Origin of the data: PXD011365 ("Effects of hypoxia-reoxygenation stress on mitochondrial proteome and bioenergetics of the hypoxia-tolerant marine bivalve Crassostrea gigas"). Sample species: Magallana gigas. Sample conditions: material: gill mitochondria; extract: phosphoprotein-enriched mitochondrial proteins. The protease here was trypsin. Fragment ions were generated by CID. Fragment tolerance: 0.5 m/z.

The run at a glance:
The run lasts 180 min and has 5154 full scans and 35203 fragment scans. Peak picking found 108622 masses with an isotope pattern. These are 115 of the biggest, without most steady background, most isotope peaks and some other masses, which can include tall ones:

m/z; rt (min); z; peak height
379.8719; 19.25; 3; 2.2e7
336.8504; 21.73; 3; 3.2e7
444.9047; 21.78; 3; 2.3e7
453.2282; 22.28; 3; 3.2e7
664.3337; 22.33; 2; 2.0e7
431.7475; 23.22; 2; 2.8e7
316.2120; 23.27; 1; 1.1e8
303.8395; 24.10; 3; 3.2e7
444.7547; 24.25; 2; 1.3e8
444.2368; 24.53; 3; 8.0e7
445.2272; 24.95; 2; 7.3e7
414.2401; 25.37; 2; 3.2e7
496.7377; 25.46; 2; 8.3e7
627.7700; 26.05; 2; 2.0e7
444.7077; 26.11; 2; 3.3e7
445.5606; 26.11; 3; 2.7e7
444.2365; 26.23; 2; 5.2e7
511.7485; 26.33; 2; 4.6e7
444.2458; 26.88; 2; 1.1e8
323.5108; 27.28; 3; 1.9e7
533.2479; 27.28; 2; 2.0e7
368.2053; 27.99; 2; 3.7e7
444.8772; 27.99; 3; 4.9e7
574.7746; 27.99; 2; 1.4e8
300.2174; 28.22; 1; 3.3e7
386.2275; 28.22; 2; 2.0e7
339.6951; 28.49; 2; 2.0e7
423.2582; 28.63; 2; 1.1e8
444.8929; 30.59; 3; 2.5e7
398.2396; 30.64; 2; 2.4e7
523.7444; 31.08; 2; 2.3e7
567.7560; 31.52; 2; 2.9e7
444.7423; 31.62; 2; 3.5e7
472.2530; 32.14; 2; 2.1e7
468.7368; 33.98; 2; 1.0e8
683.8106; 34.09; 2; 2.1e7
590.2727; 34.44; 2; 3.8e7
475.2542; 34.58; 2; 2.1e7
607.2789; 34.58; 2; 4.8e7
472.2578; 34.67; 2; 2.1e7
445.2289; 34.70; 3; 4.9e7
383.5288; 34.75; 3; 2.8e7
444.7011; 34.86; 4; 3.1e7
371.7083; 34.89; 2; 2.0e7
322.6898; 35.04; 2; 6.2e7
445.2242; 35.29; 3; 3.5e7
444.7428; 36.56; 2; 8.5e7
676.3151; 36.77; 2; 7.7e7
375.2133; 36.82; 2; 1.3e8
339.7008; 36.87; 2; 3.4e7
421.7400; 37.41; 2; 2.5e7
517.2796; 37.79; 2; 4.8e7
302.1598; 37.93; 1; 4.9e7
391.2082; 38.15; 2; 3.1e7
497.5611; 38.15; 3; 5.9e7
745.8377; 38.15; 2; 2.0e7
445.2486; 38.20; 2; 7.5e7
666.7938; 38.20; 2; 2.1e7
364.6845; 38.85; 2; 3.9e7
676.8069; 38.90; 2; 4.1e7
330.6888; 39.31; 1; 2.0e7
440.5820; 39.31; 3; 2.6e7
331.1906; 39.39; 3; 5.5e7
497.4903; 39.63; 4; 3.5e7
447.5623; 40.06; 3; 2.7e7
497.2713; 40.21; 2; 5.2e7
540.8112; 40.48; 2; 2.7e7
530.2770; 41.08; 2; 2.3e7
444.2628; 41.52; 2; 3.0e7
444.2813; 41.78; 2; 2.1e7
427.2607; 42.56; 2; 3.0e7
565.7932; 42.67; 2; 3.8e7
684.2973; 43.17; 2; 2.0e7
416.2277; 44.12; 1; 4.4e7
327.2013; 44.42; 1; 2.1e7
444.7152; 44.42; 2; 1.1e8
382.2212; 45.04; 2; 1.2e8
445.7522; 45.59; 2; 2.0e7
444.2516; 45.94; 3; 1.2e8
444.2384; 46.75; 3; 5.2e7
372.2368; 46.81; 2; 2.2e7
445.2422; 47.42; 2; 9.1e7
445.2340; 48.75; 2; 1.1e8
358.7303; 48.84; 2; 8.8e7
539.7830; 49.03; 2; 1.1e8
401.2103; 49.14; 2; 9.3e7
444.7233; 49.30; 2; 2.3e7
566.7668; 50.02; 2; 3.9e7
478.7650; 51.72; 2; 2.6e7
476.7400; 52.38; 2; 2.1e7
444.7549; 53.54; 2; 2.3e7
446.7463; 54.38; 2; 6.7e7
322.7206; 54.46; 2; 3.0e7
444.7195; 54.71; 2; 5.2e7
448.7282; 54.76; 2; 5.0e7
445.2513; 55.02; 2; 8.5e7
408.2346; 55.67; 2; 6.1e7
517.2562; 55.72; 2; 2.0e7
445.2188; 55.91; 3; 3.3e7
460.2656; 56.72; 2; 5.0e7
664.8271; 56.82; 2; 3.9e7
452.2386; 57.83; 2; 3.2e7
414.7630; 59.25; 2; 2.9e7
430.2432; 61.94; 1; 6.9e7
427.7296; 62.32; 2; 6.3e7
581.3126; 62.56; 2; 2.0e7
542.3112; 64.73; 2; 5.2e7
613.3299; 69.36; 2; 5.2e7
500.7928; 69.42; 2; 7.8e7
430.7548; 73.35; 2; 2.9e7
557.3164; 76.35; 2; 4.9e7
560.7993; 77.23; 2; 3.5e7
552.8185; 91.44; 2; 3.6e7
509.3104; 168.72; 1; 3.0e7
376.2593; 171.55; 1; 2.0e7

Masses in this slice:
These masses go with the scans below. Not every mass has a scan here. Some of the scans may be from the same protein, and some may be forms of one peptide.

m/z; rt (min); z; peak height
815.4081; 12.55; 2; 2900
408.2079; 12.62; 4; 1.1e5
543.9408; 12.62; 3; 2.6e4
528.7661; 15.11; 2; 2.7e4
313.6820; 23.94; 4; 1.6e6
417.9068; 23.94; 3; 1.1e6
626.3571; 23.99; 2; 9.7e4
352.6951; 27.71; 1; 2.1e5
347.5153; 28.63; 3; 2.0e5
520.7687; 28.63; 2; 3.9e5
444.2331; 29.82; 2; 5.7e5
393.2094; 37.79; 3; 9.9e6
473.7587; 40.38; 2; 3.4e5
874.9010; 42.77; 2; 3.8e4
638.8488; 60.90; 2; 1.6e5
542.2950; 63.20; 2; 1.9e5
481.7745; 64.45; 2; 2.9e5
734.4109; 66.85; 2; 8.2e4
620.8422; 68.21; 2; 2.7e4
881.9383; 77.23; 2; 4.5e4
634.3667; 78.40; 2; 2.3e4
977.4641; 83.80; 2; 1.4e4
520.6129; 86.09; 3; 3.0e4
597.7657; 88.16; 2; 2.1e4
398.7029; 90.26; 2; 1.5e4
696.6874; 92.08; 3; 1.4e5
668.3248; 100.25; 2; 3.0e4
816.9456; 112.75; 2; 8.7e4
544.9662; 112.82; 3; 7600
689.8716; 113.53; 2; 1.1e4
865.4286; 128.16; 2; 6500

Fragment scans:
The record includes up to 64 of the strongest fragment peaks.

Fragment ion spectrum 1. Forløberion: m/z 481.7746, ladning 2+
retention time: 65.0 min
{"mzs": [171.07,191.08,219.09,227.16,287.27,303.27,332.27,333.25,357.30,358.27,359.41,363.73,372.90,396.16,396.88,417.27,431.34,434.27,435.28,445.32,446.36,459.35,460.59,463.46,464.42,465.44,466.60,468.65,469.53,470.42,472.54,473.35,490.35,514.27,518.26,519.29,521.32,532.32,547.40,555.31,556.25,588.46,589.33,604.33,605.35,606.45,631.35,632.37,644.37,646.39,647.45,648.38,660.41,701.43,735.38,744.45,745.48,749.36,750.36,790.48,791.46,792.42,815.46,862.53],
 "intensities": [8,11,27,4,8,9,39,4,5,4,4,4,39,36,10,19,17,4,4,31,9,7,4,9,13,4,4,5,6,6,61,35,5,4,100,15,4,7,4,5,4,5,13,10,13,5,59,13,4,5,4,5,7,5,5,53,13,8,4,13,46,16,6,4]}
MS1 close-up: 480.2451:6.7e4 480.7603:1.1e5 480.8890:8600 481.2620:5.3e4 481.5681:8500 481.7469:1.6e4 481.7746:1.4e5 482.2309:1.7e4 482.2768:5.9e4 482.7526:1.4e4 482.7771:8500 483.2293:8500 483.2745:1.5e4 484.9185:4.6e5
Peak identities:
mz,ion
303.27,y2+
431.34,y3+
518.26,y4+
631.35,y5+
744.45,y6+
372.90,y6++
815.46,y7+
219.09,b2+
332.27,b3+
445.32,b4+
532.32,b5+
660.41,b6+
514.27,b5-H2O+
191.08,a2+
417.27,a4+
472.54,precursor-H2O++
446.36,b4+ M+1
519.29,y4+ M+1
632.37,y5+ M+1
745.48,y6+ M+1
Proposed sequence: FALLSQQR
P(correct): 99%
Other candidates: none
Source protein: 3-ketoacyl-CoA thiolase B, peroxisomal (A0A8W8MCJ4, Magallana gigas)

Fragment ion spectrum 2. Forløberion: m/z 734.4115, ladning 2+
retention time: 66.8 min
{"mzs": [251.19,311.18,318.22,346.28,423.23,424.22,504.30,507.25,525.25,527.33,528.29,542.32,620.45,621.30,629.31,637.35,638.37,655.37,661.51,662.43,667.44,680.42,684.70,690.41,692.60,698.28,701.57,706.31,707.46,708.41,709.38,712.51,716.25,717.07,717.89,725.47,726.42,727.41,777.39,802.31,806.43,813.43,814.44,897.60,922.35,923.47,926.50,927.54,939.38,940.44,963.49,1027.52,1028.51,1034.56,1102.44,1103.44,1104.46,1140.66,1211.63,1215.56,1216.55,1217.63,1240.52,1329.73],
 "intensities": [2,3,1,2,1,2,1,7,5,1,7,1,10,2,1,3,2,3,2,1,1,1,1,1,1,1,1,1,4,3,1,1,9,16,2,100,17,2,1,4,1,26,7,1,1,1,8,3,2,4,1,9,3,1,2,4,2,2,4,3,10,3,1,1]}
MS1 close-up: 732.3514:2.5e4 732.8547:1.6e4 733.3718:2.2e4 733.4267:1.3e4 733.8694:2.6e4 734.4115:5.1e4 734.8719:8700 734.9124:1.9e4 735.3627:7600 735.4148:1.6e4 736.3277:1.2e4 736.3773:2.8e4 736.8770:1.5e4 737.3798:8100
Peak identities:
mz,ion
528.29,y5+
726.42,y7+
813.43,y8+
926.50,y9+
1027.52,y10+
1211.63,y12+
655.37,b6+
940.44,b9+
311.18,b3-NH3+
525.25,b5-NH3+
637.35,b6-H2O+
725.47,precursor-H2O++
727.41,y7+ M+1
814.44,y8+ M+1
927.54,y9+ M+1
1028.51,y10+ M+1
Proposed sequence: QQALTLSPTPINGK
P(correct): 99%
Other candidates: none
Source protein: Plancitoxin-1 (A0A8W8LCQ8, Magallana gigas)

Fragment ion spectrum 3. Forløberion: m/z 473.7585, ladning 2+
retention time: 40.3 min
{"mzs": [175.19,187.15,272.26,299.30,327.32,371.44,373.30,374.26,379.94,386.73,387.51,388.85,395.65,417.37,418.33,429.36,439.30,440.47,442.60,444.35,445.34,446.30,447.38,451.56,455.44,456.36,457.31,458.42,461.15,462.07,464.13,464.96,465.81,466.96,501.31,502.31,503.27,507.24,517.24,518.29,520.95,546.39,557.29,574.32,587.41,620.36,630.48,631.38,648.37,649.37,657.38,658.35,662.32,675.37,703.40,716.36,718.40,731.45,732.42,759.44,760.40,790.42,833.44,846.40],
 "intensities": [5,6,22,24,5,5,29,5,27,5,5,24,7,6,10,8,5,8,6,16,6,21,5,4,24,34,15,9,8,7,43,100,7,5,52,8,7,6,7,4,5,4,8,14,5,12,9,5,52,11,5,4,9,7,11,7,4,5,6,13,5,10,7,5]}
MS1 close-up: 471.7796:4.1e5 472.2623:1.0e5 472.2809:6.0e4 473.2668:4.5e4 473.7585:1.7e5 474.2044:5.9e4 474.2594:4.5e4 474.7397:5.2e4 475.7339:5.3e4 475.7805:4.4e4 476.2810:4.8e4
Peak identities:
mz,ion
175.19,y1+
272.26,y2+
373.30,y3+
444.35,y4+
501.31,y5+
648.37,y6+
388.85,y7++
833.44,y8+
299.30,b3+
446.30,b4+
574.32,b6+
675.37,b7+
630.48,y6-H2O+
759.44,y7-NH3+
379.94,y7-H2O++
429.36,b4-NH3+
557.29,b6-NH3+
657.38,b7-H2O+
418.33,a4+
546.39,a6+
464.96,precursor-H2O++
374.26,y3+ M+1
445.34,y4+ M+1
447.38,b4+ M+1
502.31,y5+ M+1
649.37,y6+ M+1
760.40,y7-NH3+ M+1
Proposed sequence: LGQFGATPR
P(correct): 99%
Other candidates: none
Source protein: Constitutive coactivator of PPAR-gamma-like protein 1-like protein (CGI_10003331, K1PD57, Magallana gigas)

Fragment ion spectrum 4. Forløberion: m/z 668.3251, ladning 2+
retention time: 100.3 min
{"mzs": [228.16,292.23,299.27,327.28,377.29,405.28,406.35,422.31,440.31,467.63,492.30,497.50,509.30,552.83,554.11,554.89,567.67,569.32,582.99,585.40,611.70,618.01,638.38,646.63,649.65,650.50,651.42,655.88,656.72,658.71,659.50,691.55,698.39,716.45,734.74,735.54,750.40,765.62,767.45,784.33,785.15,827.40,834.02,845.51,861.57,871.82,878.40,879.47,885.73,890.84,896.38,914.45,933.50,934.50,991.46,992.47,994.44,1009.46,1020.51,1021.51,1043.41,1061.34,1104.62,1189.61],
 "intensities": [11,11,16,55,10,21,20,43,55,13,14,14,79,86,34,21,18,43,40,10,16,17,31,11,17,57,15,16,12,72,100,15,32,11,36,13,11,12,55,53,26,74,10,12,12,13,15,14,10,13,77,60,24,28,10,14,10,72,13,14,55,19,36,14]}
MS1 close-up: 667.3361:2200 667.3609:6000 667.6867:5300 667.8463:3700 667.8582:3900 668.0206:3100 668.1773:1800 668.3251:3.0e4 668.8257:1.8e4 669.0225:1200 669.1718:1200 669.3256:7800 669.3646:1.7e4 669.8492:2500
Peak identities:
mz,ion
422.31,y3+
509.30,y4+
638.38,y5+
767.45,y6+
896.38,y7+
1009.46,y8+
228.16,b2+
327.28,b3+
440.31,b4+
569.32,b5+
698.39,b6+
827.40,b7+
914.45,b8+
1189.61,b10+
405.28,y3-NH3+
492.30,y4-NH3+
750.40,y6-NH3+
878.40,y7-H2O+
992.47,y8-NH3+
299.27,a3+
659.50,precursor-H2O++
Proposed sequence: (ac)-ANVLEEESFQK
P(correct): 99%
Other candidates: none
Source protein: TROVE domain-containing protein (A0A8W8KW10, Magallana gigas)

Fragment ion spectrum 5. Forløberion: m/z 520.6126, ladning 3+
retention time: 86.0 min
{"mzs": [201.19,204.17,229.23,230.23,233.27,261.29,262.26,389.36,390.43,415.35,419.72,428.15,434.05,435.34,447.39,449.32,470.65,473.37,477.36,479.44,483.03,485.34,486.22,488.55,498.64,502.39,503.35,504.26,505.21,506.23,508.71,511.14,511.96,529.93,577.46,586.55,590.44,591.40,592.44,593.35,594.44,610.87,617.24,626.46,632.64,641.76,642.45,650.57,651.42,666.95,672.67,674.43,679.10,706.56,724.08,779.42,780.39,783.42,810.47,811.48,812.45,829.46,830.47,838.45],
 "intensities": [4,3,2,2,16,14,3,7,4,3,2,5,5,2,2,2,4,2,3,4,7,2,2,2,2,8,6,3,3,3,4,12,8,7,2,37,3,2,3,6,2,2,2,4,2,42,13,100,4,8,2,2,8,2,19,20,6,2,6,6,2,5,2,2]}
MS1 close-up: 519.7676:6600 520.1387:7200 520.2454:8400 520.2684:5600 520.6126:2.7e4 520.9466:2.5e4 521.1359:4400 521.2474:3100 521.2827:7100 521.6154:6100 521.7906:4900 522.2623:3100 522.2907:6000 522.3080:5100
Peak identities:
mz,ion
204.17,y2+
829.46,y7+
586.55,y10++
650.57,y11++
724.08,y12++
261.29,b2+
389.36,b3+
502.39,b4+
233.27,a2+
641.76,y11-H2O++ or y11-NH3++
830.47,y7+ M+1
Proposed sequence: IFQITQPHLYDGK
P(correct): 99%
Other candidates: none
Source protein: Plancitoxin-1 (A0A8W8LCQ8, Magallana gigas)

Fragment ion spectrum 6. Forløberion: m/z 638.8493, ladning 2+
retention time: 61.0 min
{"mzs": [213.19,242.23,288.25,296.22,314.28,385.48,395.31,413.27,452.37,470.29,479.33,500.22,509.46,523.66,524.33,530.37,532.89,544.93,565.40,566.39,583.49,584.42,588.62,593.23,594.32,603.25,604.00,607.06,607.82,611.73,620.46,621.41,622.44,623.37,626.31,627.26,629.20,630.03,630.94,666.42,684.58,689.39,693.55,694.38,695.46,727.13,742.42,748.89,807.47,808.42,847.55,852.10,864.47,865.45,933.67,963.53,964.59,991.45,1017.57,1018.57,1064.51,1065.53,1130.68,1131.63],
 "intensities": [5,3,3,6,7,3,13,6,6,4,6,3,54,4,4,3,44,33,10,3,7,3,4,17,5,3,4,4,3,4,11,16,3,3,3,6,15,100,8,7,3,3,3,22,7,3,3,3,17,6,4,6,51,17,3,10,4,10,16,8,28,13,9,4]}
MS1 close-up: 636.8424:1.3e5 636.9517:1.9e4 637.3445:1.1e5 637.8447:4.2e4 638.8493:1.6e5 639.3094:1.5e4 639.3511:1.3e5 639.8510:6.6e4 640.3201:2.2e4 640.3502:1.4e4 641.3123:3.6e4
Peak identities:
mz,ion
479.33,y4+
593.23,y5+
694.38,y6+
807.47,y7+
864.47,y8+
963.53,y9+
1064.51,y10+
532.89,y10++
213.19,b2+
314.28,b3+
413.27,b4+
470.29,b5+
583.49,b6+
684.58,b7+
1130.68,b11+
296.22,b3-H2O+
395.31,b4-H2O+
452.37,b5-H2O+
565.40,b6-H2O+
666.42,b7-H2O+
630.03,precursor-H2O++
566.39,b6-H2O+ M+1
584.42,b6+ M+1
594.32,y5+ M+1
695.46,y6+ M+1
808.42,y7+ M+1
865.45,y8+ M+1
964.59,y9+ M+1
1065.53,y10+ M+1
1131.63,b11+ M+1
Proposed sequence: LVTVGLTNSNMK
P(correct): 99%
Other candidates: none
Source protein: TROVE domain-containing protein (A0A8W8KW10, Magallana gigas)

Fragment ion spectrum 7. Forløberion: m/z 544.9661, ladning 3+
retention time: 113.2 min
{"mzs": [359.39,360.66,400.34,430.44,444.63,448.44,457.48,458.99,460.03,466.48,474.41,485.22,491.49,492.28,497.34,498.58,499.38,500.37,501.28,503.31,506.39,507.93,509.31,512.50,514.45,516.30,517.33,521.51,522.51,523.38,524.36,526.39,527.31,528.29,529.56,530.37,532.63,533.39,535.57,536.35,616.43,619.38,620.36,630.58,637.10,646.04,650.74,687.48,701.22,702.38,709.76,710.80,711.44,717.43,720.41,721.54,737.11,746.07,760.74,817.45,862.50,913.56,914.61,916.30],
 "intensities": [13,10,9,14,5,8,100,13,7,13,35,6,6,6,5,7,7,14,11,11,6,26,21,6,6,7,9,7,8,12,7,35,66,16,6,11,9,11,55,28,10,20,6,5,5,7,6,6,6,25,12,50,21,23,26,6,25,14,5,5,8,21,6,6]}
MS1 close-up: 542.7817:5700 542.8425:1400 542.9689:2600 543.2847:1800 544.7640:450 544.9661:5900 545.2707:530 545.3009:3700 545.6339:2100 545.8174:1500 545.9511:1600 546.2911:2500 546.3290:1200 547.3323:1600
Peak identities:
mz,ion
503.31,y5+
616.43,y6+
717.43,y7+
359.39,y7++
913.56,y9+
457.48,y9++
507.93,y10++
646.04,y12++
710.80,y13++
746.07,y14++
506.39,b5+
619.38,b6+
720.41,b7+
817.45,b8+
458.99,b9++
509.31,b10++
702.38,b7-H2O+
500.37,b10-H2O++
620.36,b6+ M+1
721.54,b7+ M+1
914.61,y9+ M+1
Proposed sequence: AAAEYLTPVTLELGGK
P(correct): 99%
Other candidates: none
Source protein: Aldehyde dehydrogenase (A0A8W8N9P1, Magallana gigas)

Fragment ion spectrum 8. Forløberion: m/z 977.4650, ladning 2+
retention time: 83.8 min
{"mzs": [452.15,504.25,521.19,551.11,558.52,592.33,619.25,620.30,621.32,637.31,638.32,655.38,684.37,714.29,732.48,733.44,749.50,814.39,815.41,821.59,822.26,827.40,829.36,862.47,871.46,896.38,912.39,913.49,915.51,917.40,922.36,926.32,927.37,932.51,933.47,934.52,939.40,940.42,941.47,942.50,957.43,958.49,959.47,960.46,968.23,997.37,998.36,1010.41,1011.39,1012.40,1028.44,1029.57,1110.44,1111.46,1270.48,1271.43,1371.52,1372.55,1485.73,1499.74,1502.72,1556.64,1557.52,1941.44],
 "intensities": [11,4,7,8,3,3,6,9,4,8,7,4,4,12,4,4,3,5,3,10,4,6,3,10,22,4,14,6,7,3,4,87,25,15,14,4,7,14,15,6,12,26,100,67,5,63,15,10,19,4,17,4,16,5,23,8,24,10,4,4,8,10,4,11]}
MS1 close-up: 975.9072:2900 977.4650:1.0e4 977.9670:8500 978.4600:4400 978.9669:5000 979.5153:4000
Peak identities:
mz,ion
452.15,y3+
551.11,y4+
714.29,y5+
829.36,y6+
926.32,y7+
997.37,y8+
1110.44,y9+
1270.48,y10+
1371.52,y11+
1499.74,y12+
1556.64,y13+
814.39,y14++
871.46,y15++
684.37,b7+
957.43,b9+
1028.44,b10+
1502.72,b14+
862.47,y15-H2O++
827.40,b8-NH3+
939.40,b9-H2O+
940.42,b9-NH3+
1010.41,b10-H2O+
1011.39,b10-NH3+
1485.73,b14-NH3+
927.37,y7+ M+1
998.36,y8+ M+1
1012.40,b10-NH3+ M+1
1029.57,b10+ M+1
1111.46,y9+ M+1
1271.43,y10+ M+1
1372.55,y11+ M+1
1557.52,y13+ M+1
Proposed sequence: LVNAGQTC(cam)IAPDYVMC(pam)K
P(correct): 75%
Other candidates: another sequence or form (25%)
Source protein: Aldehyde dehydrogenase (A0A8W8N9P1, Magallana gigas), if the peptide is right

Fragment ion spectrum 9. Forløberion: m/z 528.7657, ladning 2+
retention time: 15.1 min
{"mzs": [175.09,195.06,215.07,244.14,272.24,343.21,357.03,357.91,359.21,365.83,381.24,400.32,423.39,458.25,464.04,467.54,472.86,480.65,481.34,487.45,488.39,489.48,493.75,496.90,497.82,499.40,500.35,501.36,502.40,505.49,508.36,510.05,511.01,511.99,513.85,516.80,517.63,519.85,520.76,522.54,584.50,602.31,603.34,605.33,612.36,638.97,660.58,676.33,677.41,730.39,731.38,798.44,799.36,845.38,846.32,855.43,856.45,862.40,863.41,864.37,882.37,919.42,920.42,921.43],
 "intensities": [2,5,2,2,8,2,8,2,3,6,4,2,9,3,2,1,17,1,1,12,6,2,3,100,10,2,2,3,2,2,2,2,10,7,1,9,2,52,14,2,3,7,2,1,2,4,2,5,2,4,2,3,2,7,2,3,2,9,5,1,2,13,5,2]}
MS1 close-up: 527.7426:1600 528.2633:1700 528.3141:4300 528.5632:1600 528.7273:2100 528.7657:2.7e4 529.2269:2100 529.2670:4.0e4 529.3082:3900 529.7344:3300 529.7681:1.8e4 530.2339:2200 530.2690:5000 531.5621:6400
Peak identities:
mz,ion
175.09,y1+
359.21,y3+
458.25,y4+
676.33,y6+
862.40,y8+
919.42,y9+
195.06,b2+
381.24,b4+
845.38,y8-NH3+
519.85,precursor-H2O++
677.41,y6+ M+1
846.32,y8-NH3+ M+1
863.41,y8+ M+1
920.42,y9+ M+1
Proposed sequence: HGGEAM(ox)VAIR
P(correct): 99%
Other candidates: none
Source protein: a variant or close relative of Aldehyde dehydrogenase (A0A8W8N9P1, Magallana gigas)

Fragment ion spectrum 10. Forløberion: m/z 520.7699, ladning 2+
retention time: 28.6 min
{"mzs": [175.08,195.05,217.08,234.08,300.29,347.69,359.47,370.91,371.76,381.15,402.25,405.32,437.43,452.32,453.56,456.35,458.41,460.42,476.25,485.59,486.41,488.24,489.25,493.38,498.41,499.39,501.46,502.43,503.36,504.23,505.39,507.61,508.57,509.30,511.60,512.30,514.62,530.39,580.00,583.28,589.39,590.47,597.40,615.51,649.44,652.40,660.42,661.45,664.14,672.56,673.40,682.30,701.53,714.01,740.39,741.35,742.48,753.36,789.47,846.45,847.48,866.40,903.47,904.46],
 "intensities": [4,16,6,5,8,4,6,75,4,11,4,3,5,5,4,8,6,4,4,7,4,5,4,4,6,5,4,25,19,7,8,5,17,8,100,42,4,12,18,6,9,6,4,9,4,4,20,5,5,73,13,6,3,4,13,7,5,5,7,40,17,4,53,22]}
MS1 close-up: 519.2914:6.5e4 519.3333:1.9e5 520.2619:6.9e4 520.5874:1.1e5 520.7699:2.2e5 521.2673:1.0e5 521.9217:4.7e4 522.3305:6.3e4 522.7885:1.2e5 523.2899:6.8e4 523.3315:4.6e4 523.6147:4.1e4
Relative to scan 9, the neutral mass is about 15.99 Da lighter. Shared peaks include that scan's b2+, b4+, y1+ and y4+. Moved by the same mass: scan 9's y6+ to 660.42, y8+ to 846.45, y9+ to 903.47.
Peak identities:
mz,ion
175.08,y1+
458.41,y4+
589.39,y5+
660.42,y6+
789.47,y7+
846.45,y8+
903.47,y9+
195.05,b2+
381.15,b4+
583.28,b6+
682.30,b7+
753.36,b8+
866.40,b9+
234.08,b3-H2O+
511.60,precursor-H2O++
661.45,y6+ M+1
847.48,y8+ M+1
904.46,y9+ M+1
Proposed sequence: HGGEAMVAIR
P(correct): 99%
Other candidates: none
Source protein: a variant or close relative of Aldehyde dehydrogenase (A0A8W8N9P1, Magallana gigas)

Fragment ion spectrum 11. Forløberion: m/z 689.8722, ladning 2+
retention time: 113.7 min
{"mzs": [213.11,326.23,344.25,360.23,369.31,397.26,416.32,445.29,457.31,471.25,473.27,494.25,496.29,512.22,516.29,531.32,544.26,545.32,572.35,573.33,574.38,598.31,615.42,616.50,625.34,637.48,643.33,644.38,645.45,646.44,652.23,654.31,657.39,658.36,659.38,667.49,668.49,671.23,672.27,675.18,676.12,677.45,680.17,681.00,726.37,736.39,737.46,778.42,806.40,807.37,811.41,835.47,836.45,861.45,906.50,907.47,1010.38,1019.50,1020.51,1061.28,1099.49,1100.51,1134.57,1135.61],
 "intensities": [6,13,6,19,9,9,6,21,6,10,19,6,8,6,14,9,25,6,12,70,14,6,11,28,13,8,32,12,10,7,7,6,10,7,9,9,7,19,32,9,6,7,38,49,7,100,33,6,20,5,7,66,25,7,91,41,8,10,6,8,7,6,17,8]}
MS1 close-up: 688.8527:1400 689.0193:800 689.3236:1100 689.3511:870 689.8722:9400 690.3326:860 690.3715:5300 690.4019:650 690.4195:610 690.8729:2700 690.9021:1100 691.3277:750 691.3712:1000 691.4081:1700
Peak identities:
mz,ion
573.33,y5+
736.39,y6+
835.47,y7+
906.50,y8+
1019.50,y9+
1134.57,y10+
616.50,y11++
360.23,b3+
473.27,b4+
544.26,b5+
643.33,b6+
806.40,b7+
625.34,b6-H2O+
445.29,a4+
516.29,a5+
778.42,a7+
681.00,precursor-H2O++
545.32,b5+ M+1
574.38,y5+ M+1
644.38,b6+ M+1
737.46,y6+ M+1
807.37,b7+ M+1
836.45,y7+ M+1
907.47,y8+ M+1
1020.51,y9+ M+1
1135.61,y10+ M+1
Proposed sequence: FPDIAVYPSLTR
P(correct): 99%
Other candidates: none
Source protein: Plancitoxin-1 (A0A8W8LCQ8, Magallana gigas)

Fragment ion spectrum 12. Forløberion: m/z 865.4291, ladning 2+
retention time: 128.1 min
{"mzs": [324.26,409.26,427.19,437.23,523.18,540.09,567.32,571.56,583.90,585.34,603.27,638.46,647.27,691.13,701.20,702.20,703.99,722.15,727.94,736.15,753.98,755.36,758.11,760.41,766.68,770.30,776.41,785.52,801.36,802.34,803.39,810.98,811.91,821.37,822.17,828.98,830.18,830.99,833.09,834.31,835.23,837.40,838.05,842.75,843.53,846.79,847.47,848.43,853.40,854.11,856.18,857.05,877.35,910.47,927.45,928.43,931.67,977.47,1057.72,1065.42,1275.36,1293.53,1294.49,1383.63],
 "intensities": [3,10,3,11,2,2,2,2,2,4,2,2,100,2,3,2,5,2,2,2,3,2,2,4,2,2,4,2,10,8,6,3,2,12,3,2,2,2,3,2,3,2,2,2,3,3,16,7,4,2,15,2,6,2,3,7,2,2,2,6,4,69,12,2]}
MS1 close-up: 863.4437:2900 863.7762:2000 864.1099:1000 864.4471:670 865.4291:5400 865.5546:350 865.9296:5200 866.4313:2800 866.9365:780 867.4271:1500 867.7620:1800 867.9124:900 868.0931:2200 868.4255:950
Peak identities:
mz,ion
776.41,y7+
877.35,y8+
1065.42,y10+
1293.53,y12+
703.99,y13++
760.41,y14++
324.26,b3+
437.23,b4+
853.40,b8+
1383.63,b13+
409.26,a4+
647.27,y12++ or b6-H2O+
801.36,y15-H2O++ or y15-NH3++
856.18,precursor-H2O++
1294.49,y12+ M+1
Proposed sequence: (pyro)-QVLIPMGMTSENVAEK
P(correct): 99%
Other candidates: none
Source protein: 3-ketoacyl-CoA thiolase B, peroxisomal (A0A8W8MCJ4, Magallana gigas)

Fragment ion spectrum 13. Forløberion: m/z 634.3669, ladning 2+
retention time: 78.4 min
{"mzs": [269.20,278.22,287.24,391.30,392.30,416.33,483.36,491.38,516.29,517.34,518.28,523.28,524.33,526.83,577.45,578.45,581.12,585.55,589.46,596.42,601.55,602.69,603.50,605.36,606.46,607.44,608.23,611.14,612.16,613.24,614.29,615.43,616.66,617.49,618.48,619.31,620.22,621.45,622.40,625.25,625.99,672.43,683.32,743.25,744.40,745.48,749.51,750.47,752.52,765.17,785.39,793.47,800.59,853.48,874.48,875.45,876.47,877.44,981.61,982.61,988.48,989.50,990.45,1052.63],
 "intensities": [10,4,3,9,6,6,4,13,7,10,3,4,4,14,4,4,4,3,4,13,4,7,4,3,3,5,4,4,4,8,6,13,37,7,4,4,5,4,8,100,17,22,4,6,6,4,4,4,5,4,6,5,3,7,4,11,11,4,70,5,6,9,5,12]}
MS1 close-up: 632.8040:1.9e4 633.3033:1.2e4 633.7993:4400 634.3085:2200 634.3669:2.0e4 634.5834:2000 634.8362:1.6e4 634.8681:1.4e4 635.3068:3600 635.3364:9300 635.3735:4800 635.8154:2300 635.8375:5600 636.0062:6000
Peak identities: no ion series assigned
Proposed sequence: not identified

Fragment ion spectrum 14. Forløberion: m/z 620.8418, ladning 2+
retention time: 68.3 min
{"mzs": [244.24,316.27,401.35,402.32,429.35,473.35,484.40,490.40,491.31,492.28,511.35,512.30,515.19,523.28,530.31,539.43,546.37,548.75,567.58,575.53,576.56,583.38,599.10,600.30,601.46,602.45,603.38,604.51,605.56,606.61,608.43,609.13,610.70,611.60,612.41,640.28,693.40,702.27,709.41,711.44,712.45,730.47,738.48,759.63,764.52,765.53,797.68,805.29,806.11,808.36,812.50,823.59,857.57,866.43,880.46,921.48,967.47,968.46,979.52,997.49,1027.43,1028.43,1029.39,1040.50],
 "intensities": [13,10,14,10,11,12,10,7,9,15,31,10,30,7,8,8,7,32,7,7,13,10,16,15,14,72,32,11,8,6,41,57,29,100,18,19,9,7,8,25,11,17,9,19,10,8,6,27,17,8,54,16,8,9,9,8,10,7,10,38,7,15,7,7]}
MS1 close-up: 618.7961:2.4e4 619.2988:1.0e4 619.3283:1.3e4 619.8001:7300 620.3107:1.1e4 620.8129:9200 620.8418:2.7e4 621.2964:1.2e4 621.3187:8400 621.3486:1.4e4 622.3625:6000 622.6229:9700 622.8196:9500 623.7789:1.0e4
Peak identities:
mz,ion
244.24,y2+
511.35,y5+
640.28,y6+
711.44,y7+
812.50,y8+
1040.50,y10+
316.27,b3+
429.35,b4+
530.31,b5+
730.47,b7+
997.49,b10+
693.40,y7-H2O+
583.38,b6-H2O+
866.43,b9-H2O+
979.52,b10-H2O+
401.35,a4+
702.27,a7+
611.60,precursor-H2O++
Proposed sequence: LSDITAEPGLPK
P(correct): 99%
Other candidates: none
Source protein: Uncharacterized protein (CGI_10025802, K1QT76, Magallana gigas)

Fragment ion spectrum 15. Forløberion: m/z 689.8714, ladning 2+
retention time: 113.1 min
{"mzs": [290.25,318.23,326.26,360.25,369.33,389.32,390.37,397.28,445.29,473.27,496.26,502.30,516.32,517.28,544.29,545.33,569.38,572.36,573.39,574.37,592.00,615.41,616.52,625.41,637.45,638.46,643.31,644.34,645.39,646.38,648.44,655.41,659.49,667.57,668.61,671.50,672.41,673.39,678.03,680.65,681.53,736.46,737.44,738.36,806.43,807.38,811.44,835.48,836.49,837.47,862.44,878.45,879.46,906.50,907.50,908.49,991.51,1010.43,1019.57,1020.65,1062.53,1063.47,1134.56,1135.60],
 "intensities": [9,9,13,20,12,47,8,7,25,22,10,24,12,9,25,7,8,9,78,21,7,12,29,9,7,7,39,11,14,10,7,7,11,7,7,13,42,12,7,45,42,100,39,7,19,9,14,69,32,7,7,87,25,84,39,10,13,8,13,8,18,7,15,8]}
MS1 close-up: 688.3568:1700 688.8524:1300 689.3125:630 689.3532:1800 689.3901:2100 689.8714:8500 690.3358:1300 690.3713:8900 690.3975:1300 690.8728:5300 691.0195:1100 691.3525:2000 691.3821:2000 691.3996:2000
Same precursor as scan 11. Shared peaks include scan 11's b7+, y5+, y6+, y7+, y8+, y9+, y10+ and y11++.
Peak identities:
mz,ion
389.32,y3+
573.39,y5+
736.46,y6+
835.48,y7+
906.50,y8+
1019.57,y9+
1134.56,y10+
616.52,y11++
360.25,b3+
473.27,b4+
544.29,b5+
643.31,b6+
806.43,b7+
625.41,b6-H2O+
445.29,a4+
516.32,a5+
615.41,a6+
680.65,precursor-H2O++
390.37,y3+ M+1
545.33,b5+ M+1
574.37,y5+ M+1
644.34,b6+ M+1
737.44,y6+ M+1
807.38,b7+ M+1
836.49,y7+ M+1
907.50,y8+ M+1
1020.65,y9+ M+1
1135.60,y10+ M+1
Proposed sequence: FPDIAVYPSLTR
P(correct): 99%
Other candidates: none
Source protein: Plancitoxin-1 (A0A8W8LCQ8, Magallana gigas)

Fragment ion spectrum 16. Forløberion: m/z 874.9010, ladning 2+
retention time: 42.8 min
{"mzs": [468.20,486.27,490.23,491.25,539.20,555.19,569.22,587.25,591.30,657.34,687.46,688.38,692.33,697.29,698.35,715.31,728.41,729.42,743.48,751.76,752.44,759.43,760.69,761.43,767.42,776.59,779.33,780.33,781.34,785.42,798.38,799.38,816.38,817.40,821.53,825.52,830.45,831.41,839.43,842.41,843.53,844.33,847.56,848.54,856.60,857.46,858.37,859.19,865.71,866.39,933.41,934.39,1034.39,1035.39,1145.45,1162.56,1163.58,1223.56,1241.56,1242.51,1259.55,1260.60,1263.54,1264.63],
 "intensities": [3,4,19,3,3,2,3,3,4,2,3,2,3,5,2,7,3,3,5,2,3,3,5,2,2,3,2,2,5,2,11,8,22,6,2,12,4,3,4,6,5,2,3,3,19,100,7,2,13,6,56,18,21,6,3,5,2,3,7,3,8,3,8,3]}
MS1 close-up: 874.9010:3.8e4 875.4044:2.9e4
Peak identities:
mz,ion
490.23,y4+
591.30,y5+
692.33,y6+
779.33,y7+
933.41,y9+
1034.39,y10+
1162.56,y11+
1263.54,y12+
486.27,b4+
587.25,b5+
715.31,b6+
816.38,b7+
1259.55,b12+
1145.45,y11-NH3+
468.20,b4-H2O+
569.22,b5-H2O+
697.29,b6-H2O+
798.38,b7-H2O+
1241.56,b12-H2O+
865.71,precursor-H2O++
491.25,y4+ M+1
817.40,b7+ M+1
934.39,y9+ M+1
1035.39,y10+ M+1
1163.58,y11+ M+1
1260.60,b12+ M+1
1264.63,y12+ M+1
Proposed sequence: LDQETQTPGSTTPMDK
P(correct): 99%
Other candidates: none
Source protein: Bcl-2-like protein 1 (CGI_10006540, K1QHH5, Magallana gigas)

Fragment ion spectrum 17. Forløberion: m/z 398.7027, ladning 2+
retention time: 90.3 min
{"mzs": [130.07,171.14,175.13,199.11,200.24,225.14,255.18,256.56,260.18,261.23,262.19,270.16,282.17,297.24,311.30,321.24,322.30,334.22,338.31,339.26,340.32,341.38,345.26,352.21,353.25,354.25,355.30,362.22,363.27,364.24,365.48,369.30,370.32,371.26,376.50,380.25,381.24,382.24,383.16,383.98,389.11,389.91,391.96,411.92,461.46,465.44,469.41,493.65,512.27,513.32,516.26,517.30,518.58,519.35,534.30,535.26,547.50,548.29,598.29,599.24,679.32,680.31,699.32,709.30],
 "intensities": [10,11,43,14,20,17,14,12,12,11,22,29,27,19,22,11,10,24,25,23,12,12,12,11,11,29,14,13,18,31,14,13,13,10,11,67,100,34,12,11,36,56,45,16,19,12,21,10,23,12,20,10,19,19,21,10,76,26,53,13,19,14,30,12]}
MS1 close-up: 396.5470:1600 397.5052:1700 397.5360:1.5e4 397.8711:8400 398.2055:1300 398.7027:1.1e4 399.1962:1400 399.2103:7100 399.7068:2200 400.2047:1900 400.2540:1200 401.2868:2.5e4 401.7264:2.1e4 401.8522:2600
Peak identities: no ion series assigned
Proposed sequence: unassigned

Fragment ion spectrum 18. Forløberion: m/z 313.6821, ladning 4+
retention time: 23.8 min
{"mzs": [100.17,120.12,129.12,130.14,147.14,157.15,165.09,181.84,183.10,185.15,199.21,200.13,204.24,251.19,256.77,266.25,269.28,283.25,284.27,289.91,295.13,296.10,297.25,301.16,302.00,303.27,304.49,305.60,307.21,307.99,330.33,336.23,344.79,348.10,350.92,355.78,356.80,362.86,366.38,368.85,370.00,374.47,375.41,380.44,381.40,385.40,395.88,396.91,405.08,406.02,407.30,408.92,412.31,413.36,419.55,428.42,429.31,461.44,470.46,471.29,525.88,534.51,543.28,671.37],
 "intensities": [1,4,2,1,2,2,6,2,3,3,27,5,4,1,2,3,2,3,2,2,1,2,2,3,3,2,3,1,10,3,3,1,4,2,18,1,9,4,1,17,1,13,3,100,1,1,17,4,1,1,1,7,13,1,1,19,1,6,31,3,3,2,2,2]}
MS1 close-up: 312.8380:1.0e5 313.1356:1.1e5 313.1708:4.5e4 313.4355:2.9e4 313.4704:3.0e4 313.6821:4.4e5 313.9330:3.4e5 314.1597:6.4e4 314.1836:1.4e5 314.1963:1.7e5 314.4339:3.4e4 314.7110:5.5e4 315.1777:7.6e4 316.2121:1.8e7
Peak identities:
mz,ion
147.14,y1+
199.21,y3++
470.46,y8++
534.51,y9++
356.80,y9+++
380.44,y10+++
185.15,b2+
428.42,b8++
129.12,y1-H2O+
374.47,y10-H2O+++
350.92,y9-H2O+++ or y9-NH3+++
Proposed sequence: IAQGLKEDLHK
P(correct): 99%
Other candidates: none
Source protein: Aldehyde dehydrogenase (A0A8W8N9P1, Magallana gigas)

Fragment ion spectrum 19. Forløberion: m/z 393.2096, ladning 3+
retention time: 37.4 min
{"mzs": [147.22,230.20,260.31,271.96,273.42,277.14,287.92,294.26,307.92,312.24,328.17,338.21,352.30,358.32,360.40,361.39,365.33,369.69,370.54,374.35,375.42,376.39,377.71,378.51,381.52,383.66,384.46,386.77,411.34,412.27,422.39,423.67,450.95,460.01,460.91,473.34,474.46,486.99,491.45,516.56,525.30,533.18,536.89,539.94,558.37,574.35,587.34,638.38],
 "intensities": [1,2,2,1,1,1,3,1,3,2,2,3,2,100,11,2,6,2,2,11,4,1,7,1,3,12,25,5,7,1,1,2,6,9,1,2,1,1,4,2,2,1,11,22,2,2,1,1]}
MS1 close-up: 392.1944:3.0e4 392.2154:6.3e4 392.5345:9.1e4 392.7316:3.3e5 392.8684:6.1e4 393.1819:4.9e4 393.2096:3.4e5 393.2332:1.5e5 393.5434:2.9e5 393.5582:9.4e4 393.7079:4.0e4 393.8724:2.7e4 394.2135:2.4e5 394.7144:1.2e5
Peak identities: no ion series assigned
Proposed sequence: no reliable match

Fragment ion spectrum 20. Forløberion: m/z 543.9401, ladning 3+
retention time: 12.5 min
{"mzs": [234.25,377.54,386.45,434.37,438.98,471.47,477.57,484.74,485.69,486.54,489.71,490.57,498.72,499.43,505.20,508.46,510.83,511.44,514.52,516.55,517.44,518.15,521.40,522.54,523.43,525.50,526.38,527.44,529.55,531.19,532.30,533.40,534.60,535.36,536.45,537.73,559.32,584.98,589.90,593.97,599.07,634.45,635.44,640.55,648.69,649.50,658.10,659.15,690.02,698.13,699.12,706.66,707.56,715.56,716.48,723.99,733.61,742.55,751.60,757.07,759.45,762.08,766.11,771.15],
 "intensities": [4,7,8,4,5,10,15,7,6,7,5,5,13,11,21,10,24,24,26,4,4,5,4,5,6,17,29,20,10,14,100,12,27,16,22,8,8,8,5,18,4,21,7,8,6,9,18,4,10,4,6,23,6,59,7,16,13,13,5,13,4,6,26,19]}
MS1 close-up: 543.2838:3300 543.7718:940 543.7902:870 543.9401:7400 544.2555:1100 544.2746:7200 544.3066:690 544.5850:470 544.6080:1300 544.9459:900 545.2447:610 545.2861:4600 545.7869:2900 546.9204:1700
Peak identities:
mz,ion
234.25,y2+
434.37,y4+
634.45,y6+
386.45,y7++
536.45,y10++
593.97,y11++
658.10,y12++
715.56,y13++
766.11,y14++
559.32,b5+
742.55,b14++
690.02,b13-H2O++
498.72,b9++ or y9-H2O++
635.44,y6+ M+1
Proposed sequence: VTDKDGNEHTVTVSK
P(correct): 99%
Other candidates: none
Source protein: 3-ketoacyl-CoA thiolase B, peroxisomal (A0A8W8MCJ4, Magallana gigas)

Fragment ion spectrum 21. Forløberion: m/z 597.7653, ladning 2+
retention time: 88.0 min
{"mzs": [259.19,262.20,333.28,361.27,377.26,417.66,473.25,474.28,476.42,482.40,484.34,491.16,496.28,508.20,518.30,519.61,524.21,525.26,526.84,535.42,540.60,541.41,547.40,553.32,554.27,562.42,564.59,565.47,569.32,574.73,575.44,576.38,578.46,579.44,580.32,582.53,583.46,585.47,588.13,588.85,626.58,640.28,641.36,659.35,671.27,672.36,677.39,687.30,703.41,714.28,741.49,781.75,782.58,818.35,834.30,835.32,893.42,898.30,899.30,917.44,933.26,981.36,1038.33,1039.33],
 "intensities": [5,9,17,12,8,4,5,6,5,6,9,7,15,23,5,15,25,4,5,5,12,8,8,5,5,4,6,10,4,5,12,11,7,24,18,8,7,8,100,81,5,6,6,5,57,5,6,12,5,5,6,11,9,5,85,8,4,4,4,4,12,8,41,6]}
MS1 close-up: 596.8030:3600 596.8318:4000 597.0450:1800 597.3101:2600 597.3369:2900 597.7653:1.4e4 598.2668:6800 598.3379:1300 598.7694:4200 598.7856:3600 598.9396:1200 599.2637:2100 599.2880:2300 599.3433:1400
Peak identities:
mz,ion
262.20,y2+
377.26,y3+
508.20,y4+
671.27,y5+
834.30,y6+
417.66,y6++
981.36,y7+
1038.33,y8+
519.61,y8++
569.32,y9++
361.27,b4+
524.21,b5+
687.30,b6+
818.35,b7+
933.26,b8+
333.28,a4+
496.28,a5+
659.35,a6+
588.85,precursor-H2O++
525.26,b5+ M+1
672.36,y5+ M+1
835.32,y6+ M+1
1039.33,y8+ M+1
Proposed sequence: GVGFYYMDSR
P(correct): 99%
Other candidates: none
Source protein: Plancitoxin-1 (A0A8W8LCQ8, Magallana gigas)

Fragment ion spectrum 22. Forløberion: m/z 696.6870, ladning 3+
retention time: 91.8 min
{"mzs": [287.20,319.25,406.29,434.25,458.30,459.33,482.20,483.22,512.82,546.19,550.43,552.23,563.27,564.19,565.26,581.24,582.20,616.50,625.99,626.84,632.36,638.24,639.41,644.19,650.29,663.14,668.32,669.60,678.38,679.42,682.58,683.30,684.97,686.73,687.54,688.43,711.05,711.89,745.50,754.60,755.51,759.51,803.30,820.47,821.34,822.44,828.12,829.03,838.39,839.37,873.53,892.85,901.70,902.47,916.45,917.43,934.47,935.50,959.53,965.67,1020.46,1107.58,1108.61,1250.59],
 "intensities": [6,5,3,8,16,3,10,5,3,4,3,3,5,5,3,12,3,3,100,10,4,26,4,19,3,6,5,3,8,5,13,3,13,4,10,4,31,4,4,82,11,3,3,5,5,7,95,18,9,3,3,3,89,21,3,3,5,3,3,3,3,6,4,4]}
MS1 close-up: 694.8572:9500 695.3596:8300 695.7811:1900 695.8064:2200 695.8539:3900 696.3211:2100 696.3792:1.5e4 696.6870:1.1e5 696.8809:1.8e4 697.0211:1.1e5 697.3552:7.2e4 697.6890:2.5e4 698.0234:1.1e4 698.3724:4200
Peak identities:
mz,ion
822.44,y7+
512.82,y9++
1250.59,y11+
625.99,y11++
711.05,y13++
754.60,y14++
828.12,y15++
901.70,y16++
965.67,y17++
644.19,y17+++
287.20,b3+
434.25,b4+
581.24,b5+
668.32,b6+
838.39,b8+
458.30,y4-NH3+
563.27,b5-H2O+
564.19,b5-NH3+
650.29,b6-H2O+
820.47,b8-H2O+
917.43,b9-H2O+
682.58,y12++ or b13++
582.20,b5+ M+1
839.37,b8+ M+1
Proposed sequence: TGQFFSGIPETTPIHSVNR
P(correct): 99%
Other candidates: none
Source protein: 3-ketoacyl-CoA thiolase B, peroxisomal (A0A8W8MCJ4, Magallana gigas)

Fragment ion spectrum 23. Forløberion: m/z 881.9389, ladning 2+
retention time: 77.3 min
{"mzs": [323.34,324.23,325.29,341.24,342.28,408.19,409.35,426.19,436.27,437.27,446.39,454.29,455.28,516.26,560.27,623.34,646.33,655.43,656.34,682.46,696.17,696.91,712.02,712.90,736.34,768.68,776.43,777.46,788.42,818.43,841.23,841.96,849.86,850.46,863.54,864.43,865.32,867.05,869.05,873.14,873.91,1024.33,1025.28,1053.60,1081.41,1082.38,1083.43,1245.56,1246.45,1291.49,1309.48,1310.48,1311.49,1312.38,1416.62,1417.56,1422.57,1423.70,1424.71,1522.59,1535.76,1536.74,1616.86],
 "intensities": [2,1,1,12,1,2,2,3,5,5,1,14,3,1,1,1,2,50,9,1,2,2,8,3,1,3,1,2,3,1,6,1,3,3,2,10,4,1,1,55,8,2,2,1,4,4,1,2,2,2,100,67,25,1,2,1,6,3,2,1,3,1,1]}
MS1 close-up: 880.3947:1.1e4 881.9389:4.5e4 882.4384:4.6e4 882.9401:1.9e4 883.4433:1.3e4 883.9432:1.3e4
Peak identities:
mz,ion
1081.41,y10+
1309.48,y12+
655.43,y12++
1422.57,y13+
712.02,y13++
1535.76,y14+
768.68,y14++
341.24,b3+
454.29,b4+
646.33,y12-H2O++
323.34,b3-H2O+
436.27,b4-H2O+
437.27,b4-NH3+
426.19,a4+
873.14,precursor-H2O++
455.28,b4+ M+1
1310.48,y12+ M+1
1423.70,y13+ M+1
1536.74,y14+ M+1
Proposed sequence: QVLIPMGM(ox)TSENVAEK
P(correct): 99%
Other candidates: none
Source protein: 3-ketoacyl-CoA thiolase B, peroxisomal (A0A8W8MCJ4, Magallana gigas)

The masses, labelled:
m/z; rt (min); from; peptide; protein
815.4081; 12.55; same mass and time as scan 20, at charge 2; VTDKDGNEHTVTVSK; 3-ketoacyl-CoA thiolase B, peroxisomal (A0A8W8MCJ4)
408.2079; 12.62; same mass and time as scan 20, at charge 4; VTDKDGNEHTVTVSK; 3-ketoacyl-CoA thiolase B, peroxisomal (A0A8W8MCJ4)
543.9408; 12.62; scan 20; VTDKDGNEHTVTVSK; 3-ketoacyl-CoA thiolase B, peroxisomal (A0A8W8MCJ4)
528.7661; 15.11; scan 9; HGGEAM(ox)VAIR; a variant or close relative of Aldehyde dehydrogenase (A0A8W8N9P1)
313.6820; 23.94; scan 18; IAQGLKEDLHK; Aldehyde dehydrogenase (A0A8W8N9P1)
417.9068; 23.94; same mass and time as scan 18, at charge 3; IAQGLKEDLHK; Aldehyde dehydrogenase (A0A8W8N9P1)
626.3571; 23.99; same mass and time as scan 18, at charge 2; IAQGLKEDLHK; Aldehyde dehydrogenase (A0A8W8N9P1)
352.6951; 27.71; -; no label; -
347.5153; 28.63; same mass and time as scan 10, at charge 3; HGGEAMVAIR; a variant or close relative of Aldehyde dehydrogenase (A0A8W8N9P1)
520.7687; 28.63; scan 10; HGGEAMVAIR; a variant or close relative of Aldehyde dehydrogenase (A0A8W8N9P1)
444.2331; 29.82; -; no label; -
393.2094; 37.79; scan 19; no label; -
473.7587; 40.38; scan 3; LGQFGATPR; Constitutive coactivator of PPAR-gamma-like protein 1-like protein (K1PD57)
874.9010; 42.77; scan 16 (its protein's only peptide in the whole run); LDQETQTPGSTTPMDK; Bcl-2-like protein 1 (K1QHH5) (rests on one peptide)
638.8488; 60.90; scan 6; LVTVGLTNSNMK; TROVE domain-containing protein (A0A8W8KW10)
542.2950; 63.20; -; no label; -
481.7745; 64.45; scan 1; FALLSQQR; 3-ketoacyl-CoA thiolase B, peroxisomal (A0A8W8MCJ4)
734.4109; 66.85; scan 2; QQALTLSPTPINGK; Plancitoxin-1 (A0A8W8LCQ8)
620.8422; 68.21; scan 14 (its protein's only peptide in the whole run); LSDITAEPGLPK; Uncharacterized protein (K1QT76) (rests on one peptide)
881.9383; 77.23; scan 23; QVLIPMGM(ox)TSENVAEK; 3-ketoacyl-CoA thiolase B, peroxisomal (A0A8W8MCJ4)
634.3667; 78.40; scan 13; no label; -
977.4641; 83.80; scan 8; LVNAGQTC(cam)IAPDYVMC(pam)K (uncertain); Aldehyde dehydrogenase (A0A8W8N9P1), if the peptide is right
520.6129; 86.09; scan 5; IFQITQPHLYDGK; Plancitoxin-1 (A0A8W8LCQ8)
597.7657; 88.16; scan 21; GVGFYYMDSR; Plancitoxin-1 (A0A8W8LCQ8)
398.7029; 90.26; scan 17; no label; -
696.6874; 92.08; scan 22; TGQFFSGIPETTPIHSVNR; 3-ketoacyl-CoA thiolase B, peroxisomal (A0A8W8MCJ4)
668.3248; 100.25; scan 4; (ac)-ANVLEEESFQK; TROVE domain-containing protein (A0A8W8KW10)
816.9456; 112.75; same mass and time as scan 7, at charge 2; AAAEYLTPVTLELGGK; Aldehyde dehydrogenase (A0A8W8N9P1)
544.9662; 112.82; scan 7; AAAEYLTPVTLELGGK; Aldehyde dehydrogenase (A0A8W8N9P1)
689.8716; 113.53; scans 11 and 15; FPDIAVYPSLTR; Plancitoxin-1 (A0A8W8LCQ8)
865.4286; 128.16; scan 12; (pyro)-QVLIPMGMTSENVAEK; 3-ketoacyl-CoA thiolase B, peroxisomal (A0A8W8MCJ4)

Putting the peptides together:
- Scans 1, 12, 20, 22 and 23: 4 peptides of 3-ketoacyl-CoA thiolase B, peroxisomal (A0A8W8MCJ4, Magallana gigas). These scans cover residues 104-122, 178-193, 204-211 and 232-246 of its 426 residues.
- Scans 2, 5, 11, 15 and 21: 4 peptides of Plancitoxin-1 (A0A8W8LCQ8, Magallana gigas). These scans cover residues 61-84, 186-198 and 280-291 of its 346 residues.
- Scans 4 and 6: 2 peptides of TROVE domain-containing protein (A0A8W8KW10, Magallana gigas). These scans cover residues 2-12 and 504-515 of its 546 residues.
- Scans 7, 9, 10 and 18: 3 peptides of Aldehyde dehydrogenase (A0A8W8N9P1, Magallana gigas) or of its close relatives. Scan 8 may belong here too.